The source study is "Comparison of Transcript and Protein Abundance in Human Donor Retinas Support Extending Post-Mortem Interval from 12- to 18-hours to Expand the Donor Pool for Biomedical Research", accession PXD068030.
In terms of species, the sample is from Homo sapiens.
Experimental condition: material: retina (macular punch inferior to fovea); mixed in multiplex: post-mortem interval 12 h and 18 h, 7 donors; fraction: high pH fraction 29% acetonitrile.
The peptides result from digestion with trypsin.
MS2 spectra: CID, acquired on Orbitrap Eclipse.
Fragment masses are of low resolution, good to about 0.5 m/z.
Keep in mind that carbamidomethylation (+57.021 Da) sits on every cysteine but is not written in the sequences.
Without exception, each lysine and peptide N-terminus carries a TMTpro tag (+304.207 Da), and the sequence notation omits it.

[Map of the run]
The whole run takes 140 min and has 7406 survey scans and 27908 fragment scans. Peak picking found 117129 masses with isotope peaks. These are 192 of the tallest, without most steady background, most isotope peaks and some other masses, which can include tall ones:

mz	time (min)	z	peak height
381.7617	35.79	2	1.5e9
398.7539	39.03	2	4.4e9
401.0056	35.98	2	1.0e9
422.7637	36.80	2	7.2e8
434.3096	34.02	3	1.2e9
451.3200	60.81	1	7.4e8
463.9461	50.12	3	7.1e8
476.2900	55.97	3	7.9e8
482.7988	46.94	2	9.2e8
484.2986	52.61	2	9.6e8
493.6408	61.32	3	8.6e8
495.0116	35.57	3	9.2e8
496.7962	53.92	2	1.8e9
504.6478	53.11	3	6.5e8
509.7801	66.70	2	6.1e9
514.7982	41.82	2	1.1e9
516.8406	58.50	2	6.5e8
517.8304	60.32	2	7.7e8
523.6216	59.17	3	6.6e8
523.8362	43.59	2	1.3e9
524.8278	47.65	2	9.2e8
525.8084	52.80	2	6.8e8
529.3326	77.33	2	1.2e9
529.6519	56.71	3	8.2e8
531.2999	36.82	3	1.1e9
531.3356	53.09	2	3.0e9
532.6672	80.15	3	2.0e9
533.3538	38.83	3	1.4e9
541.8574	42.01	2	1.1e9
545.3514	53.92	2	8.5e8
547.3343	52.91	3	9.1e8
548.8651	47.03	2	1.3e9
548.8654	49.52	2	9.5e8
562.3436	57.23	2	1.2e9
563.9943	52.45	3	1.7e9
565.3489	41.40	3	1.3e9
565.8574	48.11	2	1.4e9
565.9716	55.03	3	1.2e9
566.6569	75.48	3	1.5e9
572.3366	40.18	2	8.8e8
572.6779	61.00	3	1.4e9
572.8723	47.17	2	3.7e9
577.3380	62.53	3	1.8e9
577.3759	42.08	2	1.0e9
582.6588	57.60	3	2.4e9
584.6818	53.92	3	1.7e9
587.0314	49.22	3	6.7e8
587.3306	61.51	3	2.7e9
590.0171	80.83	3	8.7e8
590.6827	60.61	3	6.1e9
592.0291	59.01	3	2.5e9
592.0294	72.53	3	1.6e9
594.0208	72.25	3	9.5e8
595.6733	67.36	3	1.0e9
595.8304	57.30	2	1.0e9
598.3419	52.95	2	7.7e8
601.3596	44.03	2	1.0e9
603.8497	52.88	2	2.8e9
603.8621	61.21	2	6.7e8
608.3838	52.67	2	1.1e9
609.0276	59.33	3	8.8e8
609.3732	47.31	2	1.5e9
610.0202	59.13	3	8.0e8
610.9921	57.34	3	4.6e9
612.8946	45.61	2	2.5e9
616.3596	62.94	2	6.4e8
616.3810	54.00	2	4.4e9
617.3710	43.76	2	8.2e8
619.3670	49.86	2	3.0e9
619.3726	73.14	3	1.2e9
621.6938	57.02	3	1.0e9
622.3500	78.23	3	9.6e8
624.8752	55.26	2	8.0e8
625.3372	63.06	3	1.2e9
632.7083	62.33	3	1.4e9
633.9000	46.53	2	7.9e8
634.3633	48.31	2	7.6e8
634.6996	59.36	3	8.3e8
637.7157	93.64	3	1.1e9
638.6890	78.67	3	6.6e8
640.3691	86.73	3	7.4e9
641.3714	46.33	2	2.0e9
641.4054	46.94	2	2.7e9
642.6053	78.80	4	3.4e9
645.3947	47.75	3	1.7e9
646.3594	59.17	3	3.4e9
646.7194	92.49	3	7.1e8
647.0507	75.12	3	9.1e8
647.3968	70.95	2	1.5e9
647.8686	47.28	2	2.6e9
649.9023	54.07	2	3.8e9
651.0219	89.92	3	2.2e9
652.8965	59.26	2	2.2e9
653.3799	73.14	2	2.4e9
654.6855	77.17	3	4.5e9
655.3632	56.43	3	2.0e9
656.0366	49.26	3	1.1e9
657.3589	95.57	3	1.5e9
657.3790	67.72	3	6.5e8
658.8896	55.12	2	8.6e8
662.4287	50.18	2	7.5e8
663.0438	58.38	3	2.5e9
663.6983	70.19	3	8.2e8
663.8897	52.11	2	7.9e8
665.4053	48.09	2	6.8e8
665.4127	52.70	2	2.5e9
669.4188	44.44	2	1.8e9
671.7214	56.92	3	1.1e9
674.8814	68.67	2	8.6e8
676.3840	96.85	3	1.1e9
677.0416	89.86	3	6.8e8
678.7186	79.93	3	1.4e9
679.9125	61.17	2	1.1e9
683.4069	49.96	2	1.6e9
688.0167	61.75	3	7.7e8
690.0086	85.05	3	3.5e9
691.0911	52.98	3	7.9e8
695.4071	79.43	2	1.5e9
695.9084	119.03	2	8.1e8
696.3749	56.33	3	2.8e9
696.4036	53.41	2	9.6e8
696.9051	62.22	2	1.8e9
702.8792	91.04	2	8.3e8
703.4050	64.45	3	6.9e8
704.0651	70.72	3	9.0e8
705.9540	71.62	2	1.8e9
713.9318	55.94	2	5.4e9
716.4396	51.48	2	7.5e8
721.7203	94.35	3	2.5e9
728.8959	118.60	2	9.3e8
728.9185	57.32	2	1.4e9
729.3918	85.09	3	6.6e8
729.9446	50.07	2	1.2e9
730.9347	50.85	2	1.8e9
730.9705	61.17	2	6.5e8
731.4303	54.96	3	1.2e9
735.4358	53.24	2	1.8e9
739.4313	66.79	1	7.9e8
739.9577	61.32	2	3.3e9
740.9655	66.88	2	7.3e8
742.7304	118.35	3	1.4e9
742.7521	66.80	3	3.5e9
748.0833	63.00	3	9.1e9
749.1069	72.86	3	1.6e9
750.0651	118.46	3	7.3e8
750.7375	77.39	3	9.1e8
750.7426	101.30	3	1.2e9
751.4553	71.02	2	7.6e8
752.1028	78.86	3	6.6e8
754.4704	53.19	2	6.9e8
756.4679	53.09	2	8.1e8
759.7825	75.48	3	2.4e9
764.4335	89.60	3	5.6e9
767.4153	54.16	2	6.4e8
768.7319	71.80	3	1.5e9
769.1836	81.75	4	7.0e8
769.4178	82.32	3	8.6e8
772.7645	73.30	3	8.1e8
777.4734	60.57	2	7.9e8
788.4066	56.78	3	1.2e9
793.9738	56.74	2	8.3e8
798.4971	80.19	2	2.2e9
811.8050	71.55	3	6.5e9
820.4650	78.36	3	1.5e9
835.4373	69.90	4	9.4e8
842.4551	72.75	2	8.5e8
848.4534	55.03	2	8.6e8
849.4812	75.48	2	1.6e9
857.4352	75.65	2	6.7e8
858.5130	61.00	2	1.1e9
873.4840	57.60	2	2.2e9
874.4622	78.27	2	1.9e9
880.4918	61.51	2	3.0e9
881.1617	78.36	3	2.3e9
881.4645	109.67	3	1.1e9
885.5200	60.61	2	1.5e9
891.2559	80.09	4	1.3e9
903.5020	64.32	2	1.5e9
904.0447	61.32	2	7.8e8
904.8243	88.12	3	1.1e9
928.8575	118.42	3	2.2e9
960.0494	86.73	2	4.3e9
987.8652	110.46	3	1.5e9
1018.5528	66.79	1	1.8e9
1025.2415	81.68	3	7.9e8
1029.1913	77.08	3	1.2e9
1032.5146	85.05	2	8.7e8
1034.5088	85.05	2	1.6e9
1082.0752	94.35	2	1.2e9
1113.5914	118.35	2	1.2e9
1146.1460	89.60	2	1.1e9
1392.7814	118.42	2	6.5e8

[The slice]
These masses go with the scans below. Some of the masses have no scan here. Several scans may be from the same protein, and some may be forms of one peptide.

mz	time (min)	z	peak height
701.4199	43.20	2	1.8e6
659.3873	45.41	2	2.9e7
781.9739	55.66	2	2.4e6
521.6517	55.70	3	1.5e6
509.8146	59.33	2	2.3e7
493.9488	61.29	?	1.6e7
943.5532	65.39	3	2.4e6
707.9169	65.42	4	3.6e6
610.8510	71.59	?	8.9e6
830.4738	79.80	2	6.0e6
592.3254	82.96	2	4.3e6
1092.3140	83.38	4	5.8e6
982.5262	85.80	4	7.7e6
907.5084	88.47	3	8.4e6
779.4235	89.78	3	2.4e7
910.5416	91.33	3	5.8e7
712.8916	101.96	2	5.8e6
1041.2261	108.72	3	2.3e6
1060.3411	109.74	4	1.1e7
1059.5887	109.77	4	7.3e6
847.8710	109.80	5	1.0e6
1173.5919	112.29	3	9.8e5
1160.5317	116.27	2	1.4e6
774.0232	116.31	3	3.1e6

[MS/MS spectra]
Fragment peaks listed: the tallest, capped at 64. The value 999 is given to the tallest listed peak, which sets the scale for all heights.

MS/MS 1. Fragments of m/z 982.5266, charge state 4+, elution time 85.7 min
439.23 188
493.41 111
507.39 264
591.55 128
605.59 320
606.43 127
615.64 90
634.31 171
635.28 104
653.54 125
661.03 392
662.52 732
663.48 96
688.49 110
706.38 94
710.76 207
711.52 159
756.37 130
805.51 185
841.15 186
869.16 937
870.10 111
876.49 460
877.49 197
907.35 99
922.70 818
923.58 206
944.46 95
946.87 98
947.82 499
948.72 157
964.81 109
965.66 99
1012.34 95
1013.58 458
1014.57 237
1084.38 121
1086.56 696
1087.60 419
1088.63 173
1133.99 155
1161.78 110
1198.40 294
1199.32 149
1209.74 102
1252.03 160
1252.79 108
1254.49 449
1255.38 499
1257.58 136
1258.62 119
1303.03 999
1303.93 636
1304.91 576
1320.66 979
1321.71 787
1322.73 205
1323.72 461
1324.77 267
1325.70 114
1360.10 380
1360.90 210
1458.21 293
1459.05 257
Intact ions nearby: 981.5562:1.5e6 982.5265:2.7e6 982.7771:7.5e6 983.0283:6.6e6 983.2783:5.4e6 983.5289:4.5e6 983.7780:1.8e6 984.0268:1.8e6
Labelled peaks: 507.39 (b6^2+), 605.59 (b8^2+), 661.03 (y12^2+), 662.52 (b9^2+), 706.38 (b3), 805.51 (b4), 841.15 (b12^2+), 869.16 (y23^3+), 876.49 (b5), 877.49 (b5 13C), 922.70 (b13^2+), 947.82 (b22^3+), 1013.58 (b6), 1014.57 (b6 13C), 1084.38 (b16^2+), 1086.56 (y10), 1087.60 (y10 13C), 1198.40 (b18^2+), 1209.74 (b8), 1254.49 (y22^2+ or b19^2+), 1303.03 (y23^2+), 1320.66 (y12), 1321.71 (y12 13C), 1323.72 (b9), 1324.77 (b9 13C), 1360.10 (y24^2+)
Leading candidate: QCIVAHPVNPPYYIPLVELVPHPETAPTTVDR
Estimated probability: 0.99

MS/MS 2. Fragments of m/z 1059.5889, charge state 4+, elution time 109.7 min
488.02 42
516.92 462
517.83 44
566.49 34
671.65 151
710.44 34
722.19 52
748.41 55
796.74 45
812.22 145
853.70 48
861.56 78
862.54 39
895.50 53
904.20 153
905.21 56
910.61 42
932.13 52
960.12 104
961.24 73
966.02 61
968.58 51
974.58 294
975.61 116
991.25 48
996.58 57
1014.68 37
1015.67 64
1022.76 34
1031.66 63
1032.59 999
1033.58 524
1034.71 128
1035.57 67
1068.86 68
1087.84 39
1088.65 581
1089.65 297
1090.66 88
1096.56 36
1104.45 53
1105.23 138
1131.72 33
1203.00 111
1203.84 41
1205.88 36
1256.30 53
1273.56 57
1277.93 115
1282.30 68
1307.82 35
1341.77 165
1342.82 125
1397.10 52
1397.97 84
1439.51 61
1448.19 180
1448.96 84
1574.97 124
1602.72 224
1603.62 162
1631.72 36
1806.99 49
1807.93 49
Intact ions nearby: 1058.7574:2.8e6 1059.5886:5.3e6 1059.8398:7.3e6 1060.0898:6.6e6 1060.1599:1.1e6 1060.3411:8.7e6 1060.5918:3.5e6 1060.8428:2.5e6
Labelled peaks: 516.92 (y7^2+), 671.65 (y10^2+), 710.44 (y4), 748.41 (b4), 812.22 (b12^2+), 861.56 (b5), 862.54 (b5 13C), 974.58 (b6), 975.61 (b6 13C), 1032.59 (y7), 1033.58 (y7 13C), 1088.65 (b7), 1089.65 (b7 13C), 1131.72 (y8), 1341.77 (y10), 1342.82 (y10 13C), 1448.19 (b23^2+), 1602.72 (b26^2+), 1806.99 (b30^2+)
Leading candidate: TLDNLINPPLNLQETQVTIEEITPLVPPQSGDK
Estimated probability: 0.90

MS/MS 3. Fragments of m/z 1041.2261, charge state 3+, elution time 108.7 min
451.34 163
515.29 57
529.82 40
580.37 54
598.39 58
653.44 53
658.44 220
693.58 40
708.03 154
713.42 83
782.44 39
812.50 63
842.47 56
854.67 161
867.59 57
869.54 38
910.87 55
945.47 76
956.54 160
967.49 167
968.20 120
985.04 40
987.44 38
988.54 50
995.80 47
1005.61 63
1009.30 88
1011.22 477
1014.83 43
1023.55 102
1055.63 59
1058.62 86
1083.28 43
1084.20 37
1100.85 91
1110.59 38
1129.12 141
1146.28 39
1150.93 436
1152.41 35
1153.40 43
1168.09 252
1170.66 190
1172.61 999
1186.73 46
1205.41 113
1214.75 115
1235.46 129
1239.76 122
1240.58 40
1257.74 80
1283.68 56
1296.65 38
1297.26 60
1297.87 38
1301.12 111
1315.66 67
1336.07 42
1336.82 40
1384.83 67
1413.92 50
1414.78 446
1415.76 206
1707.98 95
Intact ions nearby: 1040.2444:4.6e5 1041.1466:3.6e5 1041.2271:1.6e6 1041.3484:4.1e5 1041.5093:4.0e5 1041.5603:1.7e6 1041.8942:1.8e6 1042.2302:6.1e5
Labelled peaks: 451.34 (y1), 580.37 (y2-H2O), 598.39 (y2), 658.44 (b8^2+), 708.03 (b9^2+), 713.42 (y3), 782.44 (b4), 842.47 (y4), 854.67 (y12^2+), 869.54 (b12^2+), 945.47 (b5), 956.54 (y5), 967.49 (b14-H2O^2+), 1023.55 (y15-H2O^2+), 1055.63 (y6), 1058.62 (b6), 1170.66 (y7), 1186.73 (b7), 1205.41 (b18^2+), 1283.68 (y8), 1315.66 (b8), 1384.83 (y9), 1414.78 (b9), 1415.76 (b9 13C), 1707.98 (y12)
Leading candidate: TNFDYLQEVPILTLDVNEDFK
Estimated probability: 0.99

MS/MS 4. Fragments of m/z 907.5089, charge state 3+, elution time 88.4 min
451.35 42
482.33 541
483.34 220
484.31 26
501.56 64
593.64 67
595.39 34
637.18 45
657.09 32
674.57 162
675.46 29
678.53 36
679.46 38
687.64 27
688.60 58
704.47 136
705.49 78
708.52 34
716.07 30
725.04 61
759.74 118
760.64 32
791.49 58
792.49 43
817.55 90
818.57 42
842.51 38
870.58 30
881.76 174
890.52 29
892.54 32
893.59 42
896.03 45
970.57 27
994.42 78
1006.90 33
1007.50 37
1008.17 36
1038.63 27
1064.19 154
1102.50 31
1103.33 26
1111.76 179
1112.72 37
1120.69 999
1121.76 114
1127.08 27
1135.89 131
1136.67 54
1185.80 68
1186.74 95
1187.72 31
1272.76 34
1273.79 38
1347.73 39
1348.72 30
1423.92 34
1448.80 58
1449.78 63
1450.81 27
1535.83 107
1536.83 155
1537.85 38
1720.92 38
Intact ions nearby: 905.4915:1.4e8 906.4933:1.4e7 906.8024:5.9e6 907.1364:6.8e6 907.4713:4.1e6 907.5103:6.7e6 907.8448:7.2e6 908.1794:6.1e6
Labelled peaks: 482.33 (y4), 483.34 (y4 13C), 501.56 (y9^2+), 593.64 (y11^2+), 595.39 (y5), 637.18 (y12^2+), 674.57 (b10^2+), 687.64 (y13^2+), 704.47 (b4), 705.49 (b4 13C), 708.52 (y6), 716.07 (b11-H2O^2+), 725.04 (b11^2+), 759.74 (b12-H2O^2+), 817.55 (b5), 818.57 (b5 13C), 1120.69 (b8), 1121.76 (b8 13C), 1185.80 (y11), 1272.76 (y12), 1273.79 (b22^2+), 1347.73 (b10), 1348.72 (b10 13C), 1448.80 (b11), 1449.78 (b11 13C), 1535.83 (b12)
Leading candidate: DNLGISTDNLTSPSPPVLIPPLR
Estimated probability: 0.90

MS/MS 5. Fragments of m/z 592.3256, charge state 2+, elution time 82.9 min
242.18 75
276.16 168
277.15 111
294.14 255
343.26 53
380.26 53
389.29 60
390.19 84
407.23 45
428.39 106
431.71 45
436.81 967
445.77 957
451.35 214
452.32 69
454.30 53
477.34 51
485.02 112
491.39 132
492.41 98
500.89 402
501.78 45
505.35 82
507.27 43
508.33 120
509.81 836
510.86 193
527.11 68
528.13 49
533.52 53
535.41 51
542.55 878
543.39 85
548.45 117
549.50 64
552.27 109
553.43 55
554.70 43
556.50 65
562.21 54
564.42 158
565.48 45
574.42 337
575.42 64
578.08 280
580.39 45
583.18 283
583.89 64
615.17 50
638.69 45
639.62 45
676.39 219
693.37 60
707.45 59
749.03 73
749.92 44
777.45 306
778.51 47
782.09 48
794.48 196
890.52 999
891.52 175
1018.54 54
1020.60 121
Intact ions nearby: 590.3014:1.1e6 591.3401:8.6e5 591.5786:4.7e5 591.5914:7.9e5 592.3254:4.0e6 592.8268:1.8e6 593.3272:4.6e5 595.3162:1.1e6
Labelled peaks: 276.16 (y2-H2O), 294.14 (y2), 389.29 (y3-H2O), 390.19 (y3-NH3), 407.23 (y3), 491.39 (b1), 508.33 (y4), 548.45 (b2), 583.18 (precursor-H2O^2+), 676.39 (b3), 693.37 (y6), 777.45 (b4), 778.51 (b4 13C), 890.52 (b5), 891.52 (b5 13C), 1018.54 (b6)
Leading candidate: WGQTLQF
Estimated probability: 0.99

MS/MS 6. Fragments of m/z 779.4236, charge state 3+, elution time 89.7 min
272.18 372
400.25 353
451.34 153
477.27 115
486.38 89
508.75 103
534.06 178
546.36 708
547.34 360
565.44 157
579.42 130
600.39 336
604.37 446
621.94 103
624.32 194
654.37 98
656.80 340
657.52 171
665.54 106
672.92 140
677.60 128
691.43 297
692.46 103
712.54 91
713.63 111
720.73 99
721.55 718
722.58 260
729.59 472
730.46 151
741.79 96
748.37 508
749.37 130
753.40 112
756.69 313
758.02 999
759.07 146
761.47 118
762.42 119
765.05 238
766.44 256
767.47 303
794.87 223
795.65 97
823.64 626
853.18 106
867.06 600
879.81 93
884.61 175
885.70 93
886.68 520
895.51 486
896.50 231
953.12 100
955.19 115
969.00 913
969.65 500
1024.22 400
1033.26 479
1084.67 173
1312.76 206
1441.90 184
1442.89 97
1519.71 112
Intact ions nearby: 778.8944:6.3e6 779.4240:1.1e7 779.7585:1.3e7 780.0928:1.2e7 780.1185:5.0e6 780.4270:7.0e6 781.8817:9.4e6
Labelled peaks: 272.18 (y2), 400.25 (y3), 486.38 (b6^2+), 546.36 (b2), 547.34 (y4), 600.39 (b8^2+), 604.37 (y5), 656.80 (b9^2+), 691.43 (y6), 692.46 (y6 13C), 712.54 (b10-H2O^2+), 721.55 (b10^2+), 748.37 (y7), 749.37 (y7 13C), 794.87 (b11^2+), 823.64 (b12^2+), 867.06 (b13^2+), 884.61 (b5), 885.70 (b5 13C), 886.68 (b14-H2O^2+), 895.51 (y8), 896.50 (y8 13C), 969.00 (b15^2+), 1024.22 (b16-H2O^2+), 1033.26 (b16^2+), 1084.67 (b7), 1312.76 (b9), 1441.90 (b10), 1442.89 (b10 13C)
Leading candidate: QIPLQSLDLEFGSGFQPR
Estimated probability: 0.99

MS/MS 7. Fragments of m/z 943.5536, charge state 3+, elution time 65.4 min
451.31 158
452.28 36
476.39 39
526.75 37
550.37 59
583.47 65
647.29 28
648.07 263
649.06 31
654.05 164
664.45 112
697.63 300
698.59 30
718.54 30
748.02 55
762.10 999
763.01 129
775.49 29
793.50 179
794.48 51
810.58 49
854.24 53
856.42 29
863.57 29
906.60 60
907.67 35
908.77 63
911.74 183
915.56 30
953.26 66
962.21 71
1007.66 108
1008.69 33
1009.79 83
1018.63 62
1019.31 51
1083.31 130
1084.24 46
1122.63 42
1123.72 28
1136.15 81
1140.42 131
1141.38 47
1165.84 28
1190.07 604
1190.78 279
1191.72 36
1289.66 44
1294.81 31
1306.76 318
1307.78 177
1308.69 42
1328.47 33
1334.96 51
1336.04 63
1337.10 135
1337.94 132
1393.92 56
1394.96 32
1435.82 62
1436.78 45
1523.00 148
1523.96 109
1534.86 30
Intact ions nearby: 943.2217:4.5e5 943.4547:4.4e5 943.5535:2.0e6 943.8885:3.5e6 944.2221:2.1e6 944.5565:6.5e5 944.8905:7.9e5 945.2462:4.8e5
Labelled peaks: 451.31 (y1), 452.28 (y1 13C), 476.39 (b3^2+), 550.37 (y2), 583.47 (b5^2+), 648.07 (b6^2+), 654.05 (y9^2+), 664.45 (y3), 697.63 (b7^2+), 718.54 (y10^2+), 762.10 (b8^2+), 775.49 (y4-H2O), 793.50 (y4), 794.48 (y4 13C), 854.24 (b10^2+), 906.60 (y5), 907.67 (y5 13C), 911.74 (b11^2+), 962.21 (b12^2+), 1007.66 (y6), 1008.69 (y6 13C), 1009.79 (b13-H2O^2+), 1018.63 (b13^2+), 1083.31 (b14^2+), 1122.63 (y7), 1123.72 (y7 13C), 1140.42 (b15^2+), 1165.84 (b5), 1190.07 (b16^2+), 1294.81 (b6), 1306.76 (y9), 1307.78 (y9 13C), 1393.92 (b7), 1394.96 (b7 13C), 1435.82 (y10), 1436.78 (y10 13C), 1523.00 (b8), 1523.96 (b8 13C), 1534.86 (y11)
Leading candidate: KTITLEVEPSDTIENVK
Estimated probability: 0.99

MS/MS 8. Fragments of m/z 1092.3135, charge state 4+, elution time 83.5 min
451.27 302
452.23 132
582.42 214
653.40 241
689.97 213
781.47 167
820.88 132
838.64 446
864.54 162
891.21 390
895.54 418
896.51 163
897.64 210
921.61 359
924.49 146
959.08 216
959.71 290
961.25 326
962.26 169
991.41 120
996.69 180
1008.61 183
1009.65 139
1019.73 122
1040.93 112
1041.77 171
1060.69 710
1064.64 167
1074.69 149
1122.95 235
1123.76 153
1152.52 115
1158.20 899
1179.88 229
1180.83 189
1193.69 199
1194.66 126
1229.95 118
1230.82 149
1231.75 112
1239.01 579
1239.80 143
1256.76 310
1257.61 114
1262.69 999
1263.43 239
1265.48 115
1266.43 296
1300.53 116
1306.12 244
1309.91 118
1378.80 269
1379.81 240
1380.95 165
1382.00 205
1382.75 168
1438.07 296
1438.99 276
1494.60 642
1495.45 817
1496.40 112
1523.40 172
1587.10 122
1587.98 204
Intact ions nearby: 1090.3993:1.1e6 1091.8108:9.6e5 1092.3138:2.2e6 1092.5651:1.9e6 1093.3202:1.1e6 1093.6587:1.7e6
Labelled peaks: 451.27 (y1), 582.42 (y2), 653.40 (y3), 689.97 (y10^2+), 781.47 (y4), 838.64 (y13^2+), 895.54 (y5), 896.51 (y5 13C), 961.25 (b15^2+), 1008.61 (y6), 1009.65 (y6 13C), 1122.95 (b17^2+), 1179.88 (b18^2+), 1193.69 (y8), 1194.66 (y8 13C), 1256.76 (b20-H2O^2+), 1378.80 (y10), 1379.81 (y10 13C), 1438.07 (b23^2+), 1494.60 (b24^2+), 1587.10 (b26^2+), 1587.98 (y12-NH3)
Leading candidate: VVPENLGLQEGTHELCYNTACALIGQGQLNQAMK via the M+1 peak
Estimated probability: 0.85

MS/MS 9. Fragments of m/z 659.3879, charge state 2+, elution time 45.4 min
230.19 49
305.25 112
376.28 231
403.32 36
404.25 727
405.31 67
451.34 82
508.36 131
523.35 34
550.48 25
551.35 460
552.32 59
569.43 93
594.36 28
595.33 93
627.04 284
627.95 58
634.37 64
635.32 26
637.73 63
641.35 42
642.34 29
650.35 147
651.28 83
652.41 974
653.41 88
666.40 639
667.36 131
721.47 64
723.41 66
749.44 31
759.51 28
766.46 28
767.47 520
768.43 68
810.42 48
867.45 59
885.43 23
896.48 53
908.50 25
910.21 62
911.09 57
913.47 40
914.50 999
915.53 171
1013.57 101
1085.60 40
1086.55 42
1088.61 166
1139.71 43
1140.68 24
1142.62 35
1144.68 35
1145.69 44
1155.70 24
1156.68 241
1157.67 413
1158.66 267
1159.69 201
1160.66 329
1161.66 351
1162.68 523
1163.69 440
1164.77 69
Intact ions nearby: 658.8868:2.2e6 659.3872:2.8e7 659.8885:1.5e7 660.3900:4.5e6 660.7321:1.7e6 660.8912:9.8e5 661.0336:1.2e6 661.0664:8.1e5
Labelled peaks: 451.34 (y1), 508.36 (y2), 523.35 (a2), 551.35 (b2), 552.32 (b2 13C), 595.33 (y3), 634.37 (b3-H2O), 650.35 (precursor-H2O^2+), 652.41 (b3), 653.41 (b3 13C), 666.40 (y4), 667.36 (y4 13C), 723.41 (b4), 749.44 (y5-H2O), 767.47 (y5), 768.43 (y5 13C), 810.42 (b5), 867.45 (b6)
Leading candidate: M(+15.99)VTASGK
Estimated probability: 0.55
Alternatives: VM(+15.99)TASGK (confidence 0.25); VFSGDGK (confidence 0.20)

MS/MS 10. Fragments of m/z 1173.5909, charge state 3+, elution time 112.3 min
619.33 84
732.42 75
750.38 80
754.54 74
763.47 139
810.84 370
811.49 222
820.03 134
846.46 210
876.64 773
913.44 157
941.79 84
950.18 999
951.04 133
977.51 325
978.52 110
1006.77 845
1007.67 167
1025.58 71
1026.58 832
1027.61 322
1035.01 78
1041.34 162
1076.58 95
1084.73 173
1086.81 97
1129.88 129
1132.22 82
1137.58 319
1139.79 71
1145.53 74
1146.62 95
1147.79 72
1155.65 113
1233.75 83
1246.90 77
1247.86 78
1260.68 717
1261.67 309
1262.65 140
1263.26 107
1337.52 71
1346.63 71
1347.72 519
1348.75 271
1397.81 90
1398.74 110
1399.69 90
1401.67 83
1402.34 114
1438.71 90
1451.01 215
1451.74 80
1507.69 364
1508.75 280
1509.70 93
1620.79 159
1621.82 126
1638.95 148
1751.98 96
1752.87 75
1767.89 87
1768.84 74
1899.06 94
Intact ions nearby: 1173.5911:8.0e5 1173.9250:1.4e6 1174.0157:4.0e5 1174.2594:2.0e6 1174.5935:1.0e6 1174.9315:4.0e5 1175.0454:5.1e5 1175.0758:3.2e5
Labelled peaks: 619.33 (y5), 750.38 (b4), 754.54 (y13^2+), 763.47 (b11^2+), 810.84 (y14^2+), 820.03 (b12^2+), 846.46 (y7), 876.64 (b13^2+), 913.44 (b5), 950.18 (b14^2+), 977.51 (y8), 978.52 (y8 13C), 1006.77 (b15^2+), 1026.58 (b6), 1027.61 (b6 13C), 1041.34 (y18^2+), 1076.58 (y9), 1086.81 (b16^2+), 1145.53 (y10-H2O), 1146.62 (y10-NH3), 1147.79 (y10-NH3 13C), 1260.68 (y11), 1261.67 (y11 13C), 1337.52 (b21^2+), 1347.72 (y12), 1348.75 (y12 13C), 1438.71 (b10), 1451.01 (b23^2+), 1507.69 (y13), 1620.79 (y14), 1638.95 (b12), 1751.98 (b13), 1752.87 (b13 13C), 1767.89 (y15), 1768.84 (y15 13C), 1899.06 (b14)
Leading candidate: GQM(+15.99)IYLPEADSILFLCSPSVMNLDDLTR
Estimated probability: 0.99

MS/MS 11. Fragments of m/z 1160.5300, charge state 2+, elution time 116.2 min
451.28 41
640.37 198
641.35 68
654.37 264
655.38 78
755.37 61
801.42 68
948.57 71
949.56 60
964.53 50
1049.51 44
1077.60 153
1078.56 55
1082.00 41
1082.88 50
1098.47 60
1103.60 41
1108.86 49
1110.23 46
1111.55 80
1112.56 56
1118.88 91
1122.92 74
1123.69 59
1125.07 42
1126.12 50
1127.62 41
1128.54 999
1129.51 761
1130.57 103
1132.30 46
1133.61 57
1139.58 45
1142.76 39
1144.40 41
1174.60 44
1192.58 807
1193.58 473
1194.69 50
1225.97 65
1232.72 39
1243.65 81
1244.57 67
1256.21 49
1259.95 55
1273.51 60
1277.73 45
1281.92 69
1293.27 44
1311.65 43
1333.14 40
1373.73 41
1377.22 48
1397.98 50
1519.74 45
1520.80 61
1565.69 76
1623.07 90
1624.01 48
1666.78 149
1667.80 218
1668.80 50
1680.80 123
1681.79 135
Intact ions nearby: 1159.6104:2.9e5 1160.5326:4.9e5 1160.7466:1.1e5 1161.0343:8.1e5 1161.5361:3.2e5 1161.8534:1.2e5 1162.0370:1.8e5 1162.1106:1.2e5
Labelled peaks: 640.37 (y5), 641.35 (y5 13C), 654.37 (b3), 655.38 (b3 13C), 755.37 (y6), 801.42 (b4), 948.57 (b5), 1049.51 (a6), 1077.60 (b6), 1078.56 (b6 13C), 1111.55 (y9-NH3), 1112.56 (y9-NH3 13C), 1128.54 (y9), 1129.51 (y9 13C), 1174.60 (b7-H2O), 1192.58 (b7), 1193.58 (b7 13C), 1243.65 (y10), 1244.57 (y10 13C), 1519.74 (y12), 1565.69 (b10), 1666.78 (y13), 1680.80 (b11), 1681.79 (b11 13C)
Leading candidate: SFDFFEDPFEDFFGNR
Estimated probability: 0.99

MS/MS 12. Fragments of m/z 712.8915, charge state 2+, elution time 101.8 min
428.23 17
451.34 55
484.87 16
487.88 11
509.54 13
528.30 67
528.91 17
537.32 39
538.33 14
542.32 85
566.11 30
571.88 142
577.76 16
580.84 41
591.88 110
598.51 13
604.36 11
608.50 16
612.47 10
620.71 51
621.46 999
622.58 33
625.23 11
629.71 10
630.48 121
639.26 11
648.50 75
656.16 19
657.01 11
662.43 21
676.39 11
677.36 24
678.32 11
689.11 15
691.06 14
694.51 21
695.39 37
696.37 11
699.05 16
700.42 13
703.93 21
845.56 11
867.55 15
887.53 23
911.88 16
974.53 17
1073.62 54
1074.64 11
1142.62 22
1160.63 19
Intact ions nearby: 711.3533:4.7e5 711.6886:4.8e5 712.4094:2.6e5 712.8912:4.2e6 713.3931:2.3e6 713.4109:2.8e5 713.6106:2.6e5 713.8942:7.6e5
Labelled peaks: 451.34 (y4), 677.36 (b3), 678.32 (b3 13C), 703.93 (precursor-H2O^2+), 887.53 (b5), 1073.62 (b7), 1074.64 (b7 13C), 1142.62 (b8-H2O)
Leading candidate: WEGPLSVSVF
Estimated probability: 0.90

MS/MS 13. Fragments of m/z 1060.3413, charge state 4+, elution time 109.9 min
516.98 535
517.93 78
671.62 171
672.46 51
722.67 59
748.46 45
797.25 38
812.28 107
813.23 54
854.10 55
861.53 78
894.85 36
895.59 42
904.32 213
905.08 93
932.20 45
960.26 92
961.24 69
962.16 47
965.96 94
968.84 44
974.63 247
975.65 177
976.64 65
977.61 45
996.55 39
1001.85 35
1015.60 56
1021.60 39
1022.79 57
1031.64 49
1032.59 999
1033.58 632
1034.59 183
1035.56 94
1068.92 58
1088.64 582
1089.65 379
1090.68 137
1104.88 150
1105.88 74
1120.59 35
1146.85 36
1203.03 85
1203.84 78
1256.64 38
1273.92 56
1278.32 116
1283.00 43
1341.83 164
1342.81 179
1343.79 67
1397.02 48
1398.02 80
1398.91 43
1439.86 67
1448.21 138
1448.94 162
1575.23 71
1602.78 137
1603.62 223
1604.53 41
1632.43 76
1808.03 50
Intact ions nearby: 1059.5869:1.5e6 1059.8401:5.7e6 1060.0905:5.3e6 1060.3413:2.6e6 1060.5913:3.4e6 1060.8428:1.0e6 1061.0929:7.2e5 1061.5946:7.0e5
Labelled peaks: 516.98 (y7^2+), 671.62 (y10^2+), 748.46 (b4), 812.28 (b12^2+), 861.53 (b5), 974.63 (b6), 975.65 (b6 13C), 1015.60 (y7-NH3), 1032.59 (y7), 1033.58 (y7 13C), 1088.64 (b7), 1089.65 (b7 13C), 1104.88 (b17^2+), 1203.03 (b19-H2O^2+), 1341.83 (y10), 1448.21 (b23^2+), 1602.78 (b26^2+)
Leading candidate: TLDNLINPPLNLQETQVTIEEITPLVPPQSGDK via the M+3 peak
Estimated probability: 0.50
Alternatives: TLDNLIN(+0.98)PPLNLQETQVTIEEITPLVPPQSGDK via the M+2 peak (confidence 0.05)
Either deamidation, or the instrument picked a heavier isotope.

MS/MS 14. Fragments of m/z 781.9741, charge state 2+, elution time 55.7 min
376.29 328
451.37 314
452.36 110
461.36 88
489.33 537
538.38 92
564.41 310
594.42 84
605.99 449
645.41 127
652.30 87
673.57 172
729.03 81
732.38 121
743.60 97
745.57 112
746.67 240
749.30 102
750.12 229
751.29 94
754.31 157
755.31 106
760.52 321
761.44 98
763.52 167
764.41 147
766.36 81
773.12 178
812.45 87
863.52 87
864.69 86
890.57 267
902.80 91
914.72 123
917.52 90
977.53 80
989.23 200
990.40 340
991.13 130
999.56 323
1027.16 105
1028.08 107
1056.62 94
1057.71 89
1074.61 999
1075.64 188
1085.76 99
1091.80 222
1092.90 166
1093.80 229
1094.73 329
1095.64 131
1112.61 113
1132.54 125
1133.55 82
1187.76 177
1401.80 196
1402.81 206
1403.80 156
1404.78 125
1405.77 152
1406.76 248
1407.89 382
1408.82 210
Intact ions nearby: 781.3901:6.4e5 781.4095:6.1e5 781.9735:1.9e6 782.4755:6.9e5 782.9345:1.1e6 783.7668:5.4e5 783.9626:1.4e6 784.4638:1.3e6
Labelled peaks: 376.29 (b1), 451.37 (y1), 452.36 (y1 13C), 461.36 (a2), 489.33 (b2), 564.41 (y2), 594.42 (y8^2+), 673.57 (b4), 773.12 (precursor-H2O^2+), 890.57 (y5), 977.53 (y6), 999.56 (b7), 1056.62 (y7-H2O), 1074.61 (y7), 1075.64 (y7 13C), 1094.73 (b8-H2O), 1112.61 (b8), 1187.76 (y8)
Leading candidate: ALPSPNDLK
Estimated probability: 0.99

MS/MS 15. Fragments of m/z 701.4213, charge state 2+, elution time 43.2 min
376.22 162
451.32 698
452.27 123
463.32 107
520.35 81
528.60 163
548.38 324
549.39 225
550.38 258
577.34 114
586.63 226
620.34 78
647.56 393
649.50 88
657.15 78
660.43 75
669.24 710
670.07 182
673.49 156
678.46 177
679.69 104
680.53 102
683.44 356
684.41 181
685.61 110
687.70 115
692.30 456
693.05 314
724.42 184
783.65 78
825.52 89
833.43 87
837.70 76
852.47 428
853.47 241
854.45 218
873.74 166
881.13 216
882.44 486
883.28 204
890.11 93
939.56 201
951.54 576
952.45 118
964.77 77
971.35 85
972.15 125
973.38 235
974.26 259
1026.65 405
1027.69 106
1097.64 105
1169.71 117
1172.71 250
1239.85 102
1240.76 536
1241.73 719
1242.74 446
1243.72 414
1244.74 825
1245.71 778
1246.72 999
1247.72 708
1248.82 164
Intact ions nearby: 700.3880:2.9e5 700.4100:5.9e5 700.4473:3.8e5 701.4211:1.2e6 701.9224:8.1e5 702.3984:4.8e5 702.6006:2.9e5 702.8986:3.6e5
Labelled peaks: 376.22 (b1), 451.32 (y1), 452.27 (y1 13C), 463.32 (b2), 520.35 (b3), 550.38 (y2), 577.34 (b4), 660.43 (y3-H2O), 678.46 (y3), 692.30 (precursor-H2O^2+), 724.42 (b5), 825.52 (y4), 852.47 (b6), 853.47 (b6 13C), 882.44 (y5), 883.28 (y5 13C), 939.56 (y6), 951.54 (b7), 952.45 (b7 13C), 1026.65 (y7), 1027.69 (y7 13C)
Leading candidate: ASGGFQVK
Estimated probability: 0.99

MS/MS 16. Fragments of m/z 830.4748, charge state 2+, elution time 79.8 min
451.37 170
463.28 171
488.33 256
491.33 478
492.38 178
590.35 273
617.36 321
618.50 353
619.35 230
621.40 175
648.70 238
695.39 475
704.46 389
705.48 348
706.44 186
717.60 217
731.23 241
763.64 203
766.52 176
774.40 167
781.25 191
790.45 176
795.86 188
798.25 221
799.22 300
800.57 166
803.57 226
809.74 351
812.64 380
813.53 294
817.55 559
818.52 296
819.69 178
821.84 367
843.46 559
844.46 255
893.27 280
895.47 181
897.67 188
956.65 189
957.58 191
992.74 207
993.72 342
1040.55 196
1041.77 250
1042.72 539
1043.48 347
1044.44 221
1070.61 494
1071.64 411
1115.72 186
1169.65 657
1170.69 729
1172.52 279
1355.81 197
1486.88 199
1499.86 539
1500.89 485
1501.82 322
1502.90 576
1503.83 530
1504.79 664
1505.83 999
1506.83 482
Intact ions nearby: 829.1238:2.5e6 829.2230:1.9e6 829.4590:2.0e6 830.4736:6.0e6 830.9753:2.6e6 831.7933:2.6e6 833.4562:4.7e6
Labelled peaks: 463.28 (a1), 488.33 (y4), 491.33 (b1), 492.38 (b1 13C), 590.35 (b2), 617.36 (y5), 704.46 (b3), 800.57 (b4-NH3), 817.55 (b4), 818.52 (b4 13C), 821.84 (precursor-H2O^2+), 843.46 (y7), 844.46 (y7 13C), 956.65 (y8), 1070.61 (y9), 1071.64 (y9 13C), 1169.65 (y10), 1172.52 (b7), 1355.81 (b9-NH3)
Leading candidate: WVNLPEESLLR
Estimated probability: 0.99

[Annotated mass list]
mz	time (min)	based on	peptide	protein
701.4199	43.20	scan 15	ASGGFQVK	CRYL1
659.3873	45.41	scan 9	M(+15.99)VTASGK (uncertain)	EMC1, if the peptide is right
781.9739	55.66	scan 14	ALPSPNDLK	PLCB4
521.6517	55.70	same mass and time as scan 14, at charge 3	ALPSPNDLK	PLCB4
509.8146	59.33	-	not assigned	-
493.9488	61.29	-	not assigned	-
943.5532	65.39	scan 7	KTITLEVEPSDTIENVK	UBA52 (or a close relative)
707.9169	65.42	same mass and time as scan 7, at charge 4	KTITLEVEPSDTIENVK	UBA52 (or a close relative)
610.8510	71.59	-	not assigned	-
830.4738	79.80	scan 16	WVNLPEESLLR	B4GAT1
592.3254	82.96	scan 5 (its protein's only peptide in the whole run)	WGQTLQF	PLCD3 (rests on one peptide)
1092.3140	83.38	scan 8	VVPENLGLQEGTHELCYNTACALIGQGQLNQAMK via the M+1 peak	SRP72
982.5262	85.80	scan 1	QCIVAHPVNPPYYIPLVELVPHPETAPTTVDR	CRYL1
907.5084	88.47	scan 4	DNLGISTDNLTSPSPPVLIPPLR	RALGAPA1
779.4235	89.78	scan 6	QIPLQSLDLEFGSGFQPR	EMC1
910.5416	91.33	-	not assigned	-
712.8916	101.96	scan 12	WEGPLSVSVF	B4GAT1
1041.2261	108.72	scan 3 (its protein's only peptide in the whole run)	TNFDYLQEVPILTLDVNEDFK	DCK (rests on one peptide)
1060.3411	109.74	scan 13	TLDNLINPPLNLQETQVTIEEITPLVPPQSGDK via the M+3 peak (only a guess)	RALGAPA1, if the peptide is right
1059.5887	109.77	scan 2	TLDNLINPPLNLQETQVTIEEITPLVPPQSGDK	RALGAPA1
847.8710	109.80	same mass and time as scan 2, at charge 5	TLDNLINPPLNLQETQVTIEEITPLVPPQSGDK	RALGAPA1
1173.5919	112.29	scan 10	GQM(+15.99)IYLPEADSILFLCSPSVMNLDDLTR	GUCY1B1
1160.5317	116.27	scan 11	SFDFFEDPFEDFFGNR	DNAJB6
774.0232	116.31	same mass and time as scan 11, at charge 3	SFDFFEDPFEDFFGNR	DNAJB6

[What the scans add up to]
- Scans 1 and 15: 2 peptides of Lambda-crystallin homolog (CRYL1, Q9Y2S2). These scans cover residues 26-33 and 140-171 of its 319 residues.
- Scans 2 and 4: 2 peptides of Ral GTPase-activating protein subunit alpha-1 (RALGAPA1, Q6GYQ0). These scans cover residues 169-201 and 1103-1125 of its 2036 residues. Scan 13 may belong here too.
- Scans 12 and 16: 2 peptides of Beta-1,4-glucuronyltransferase 1 (B4GAT1, O43505). These scans cover residues 116-125 and 304-314 of its 415 residues.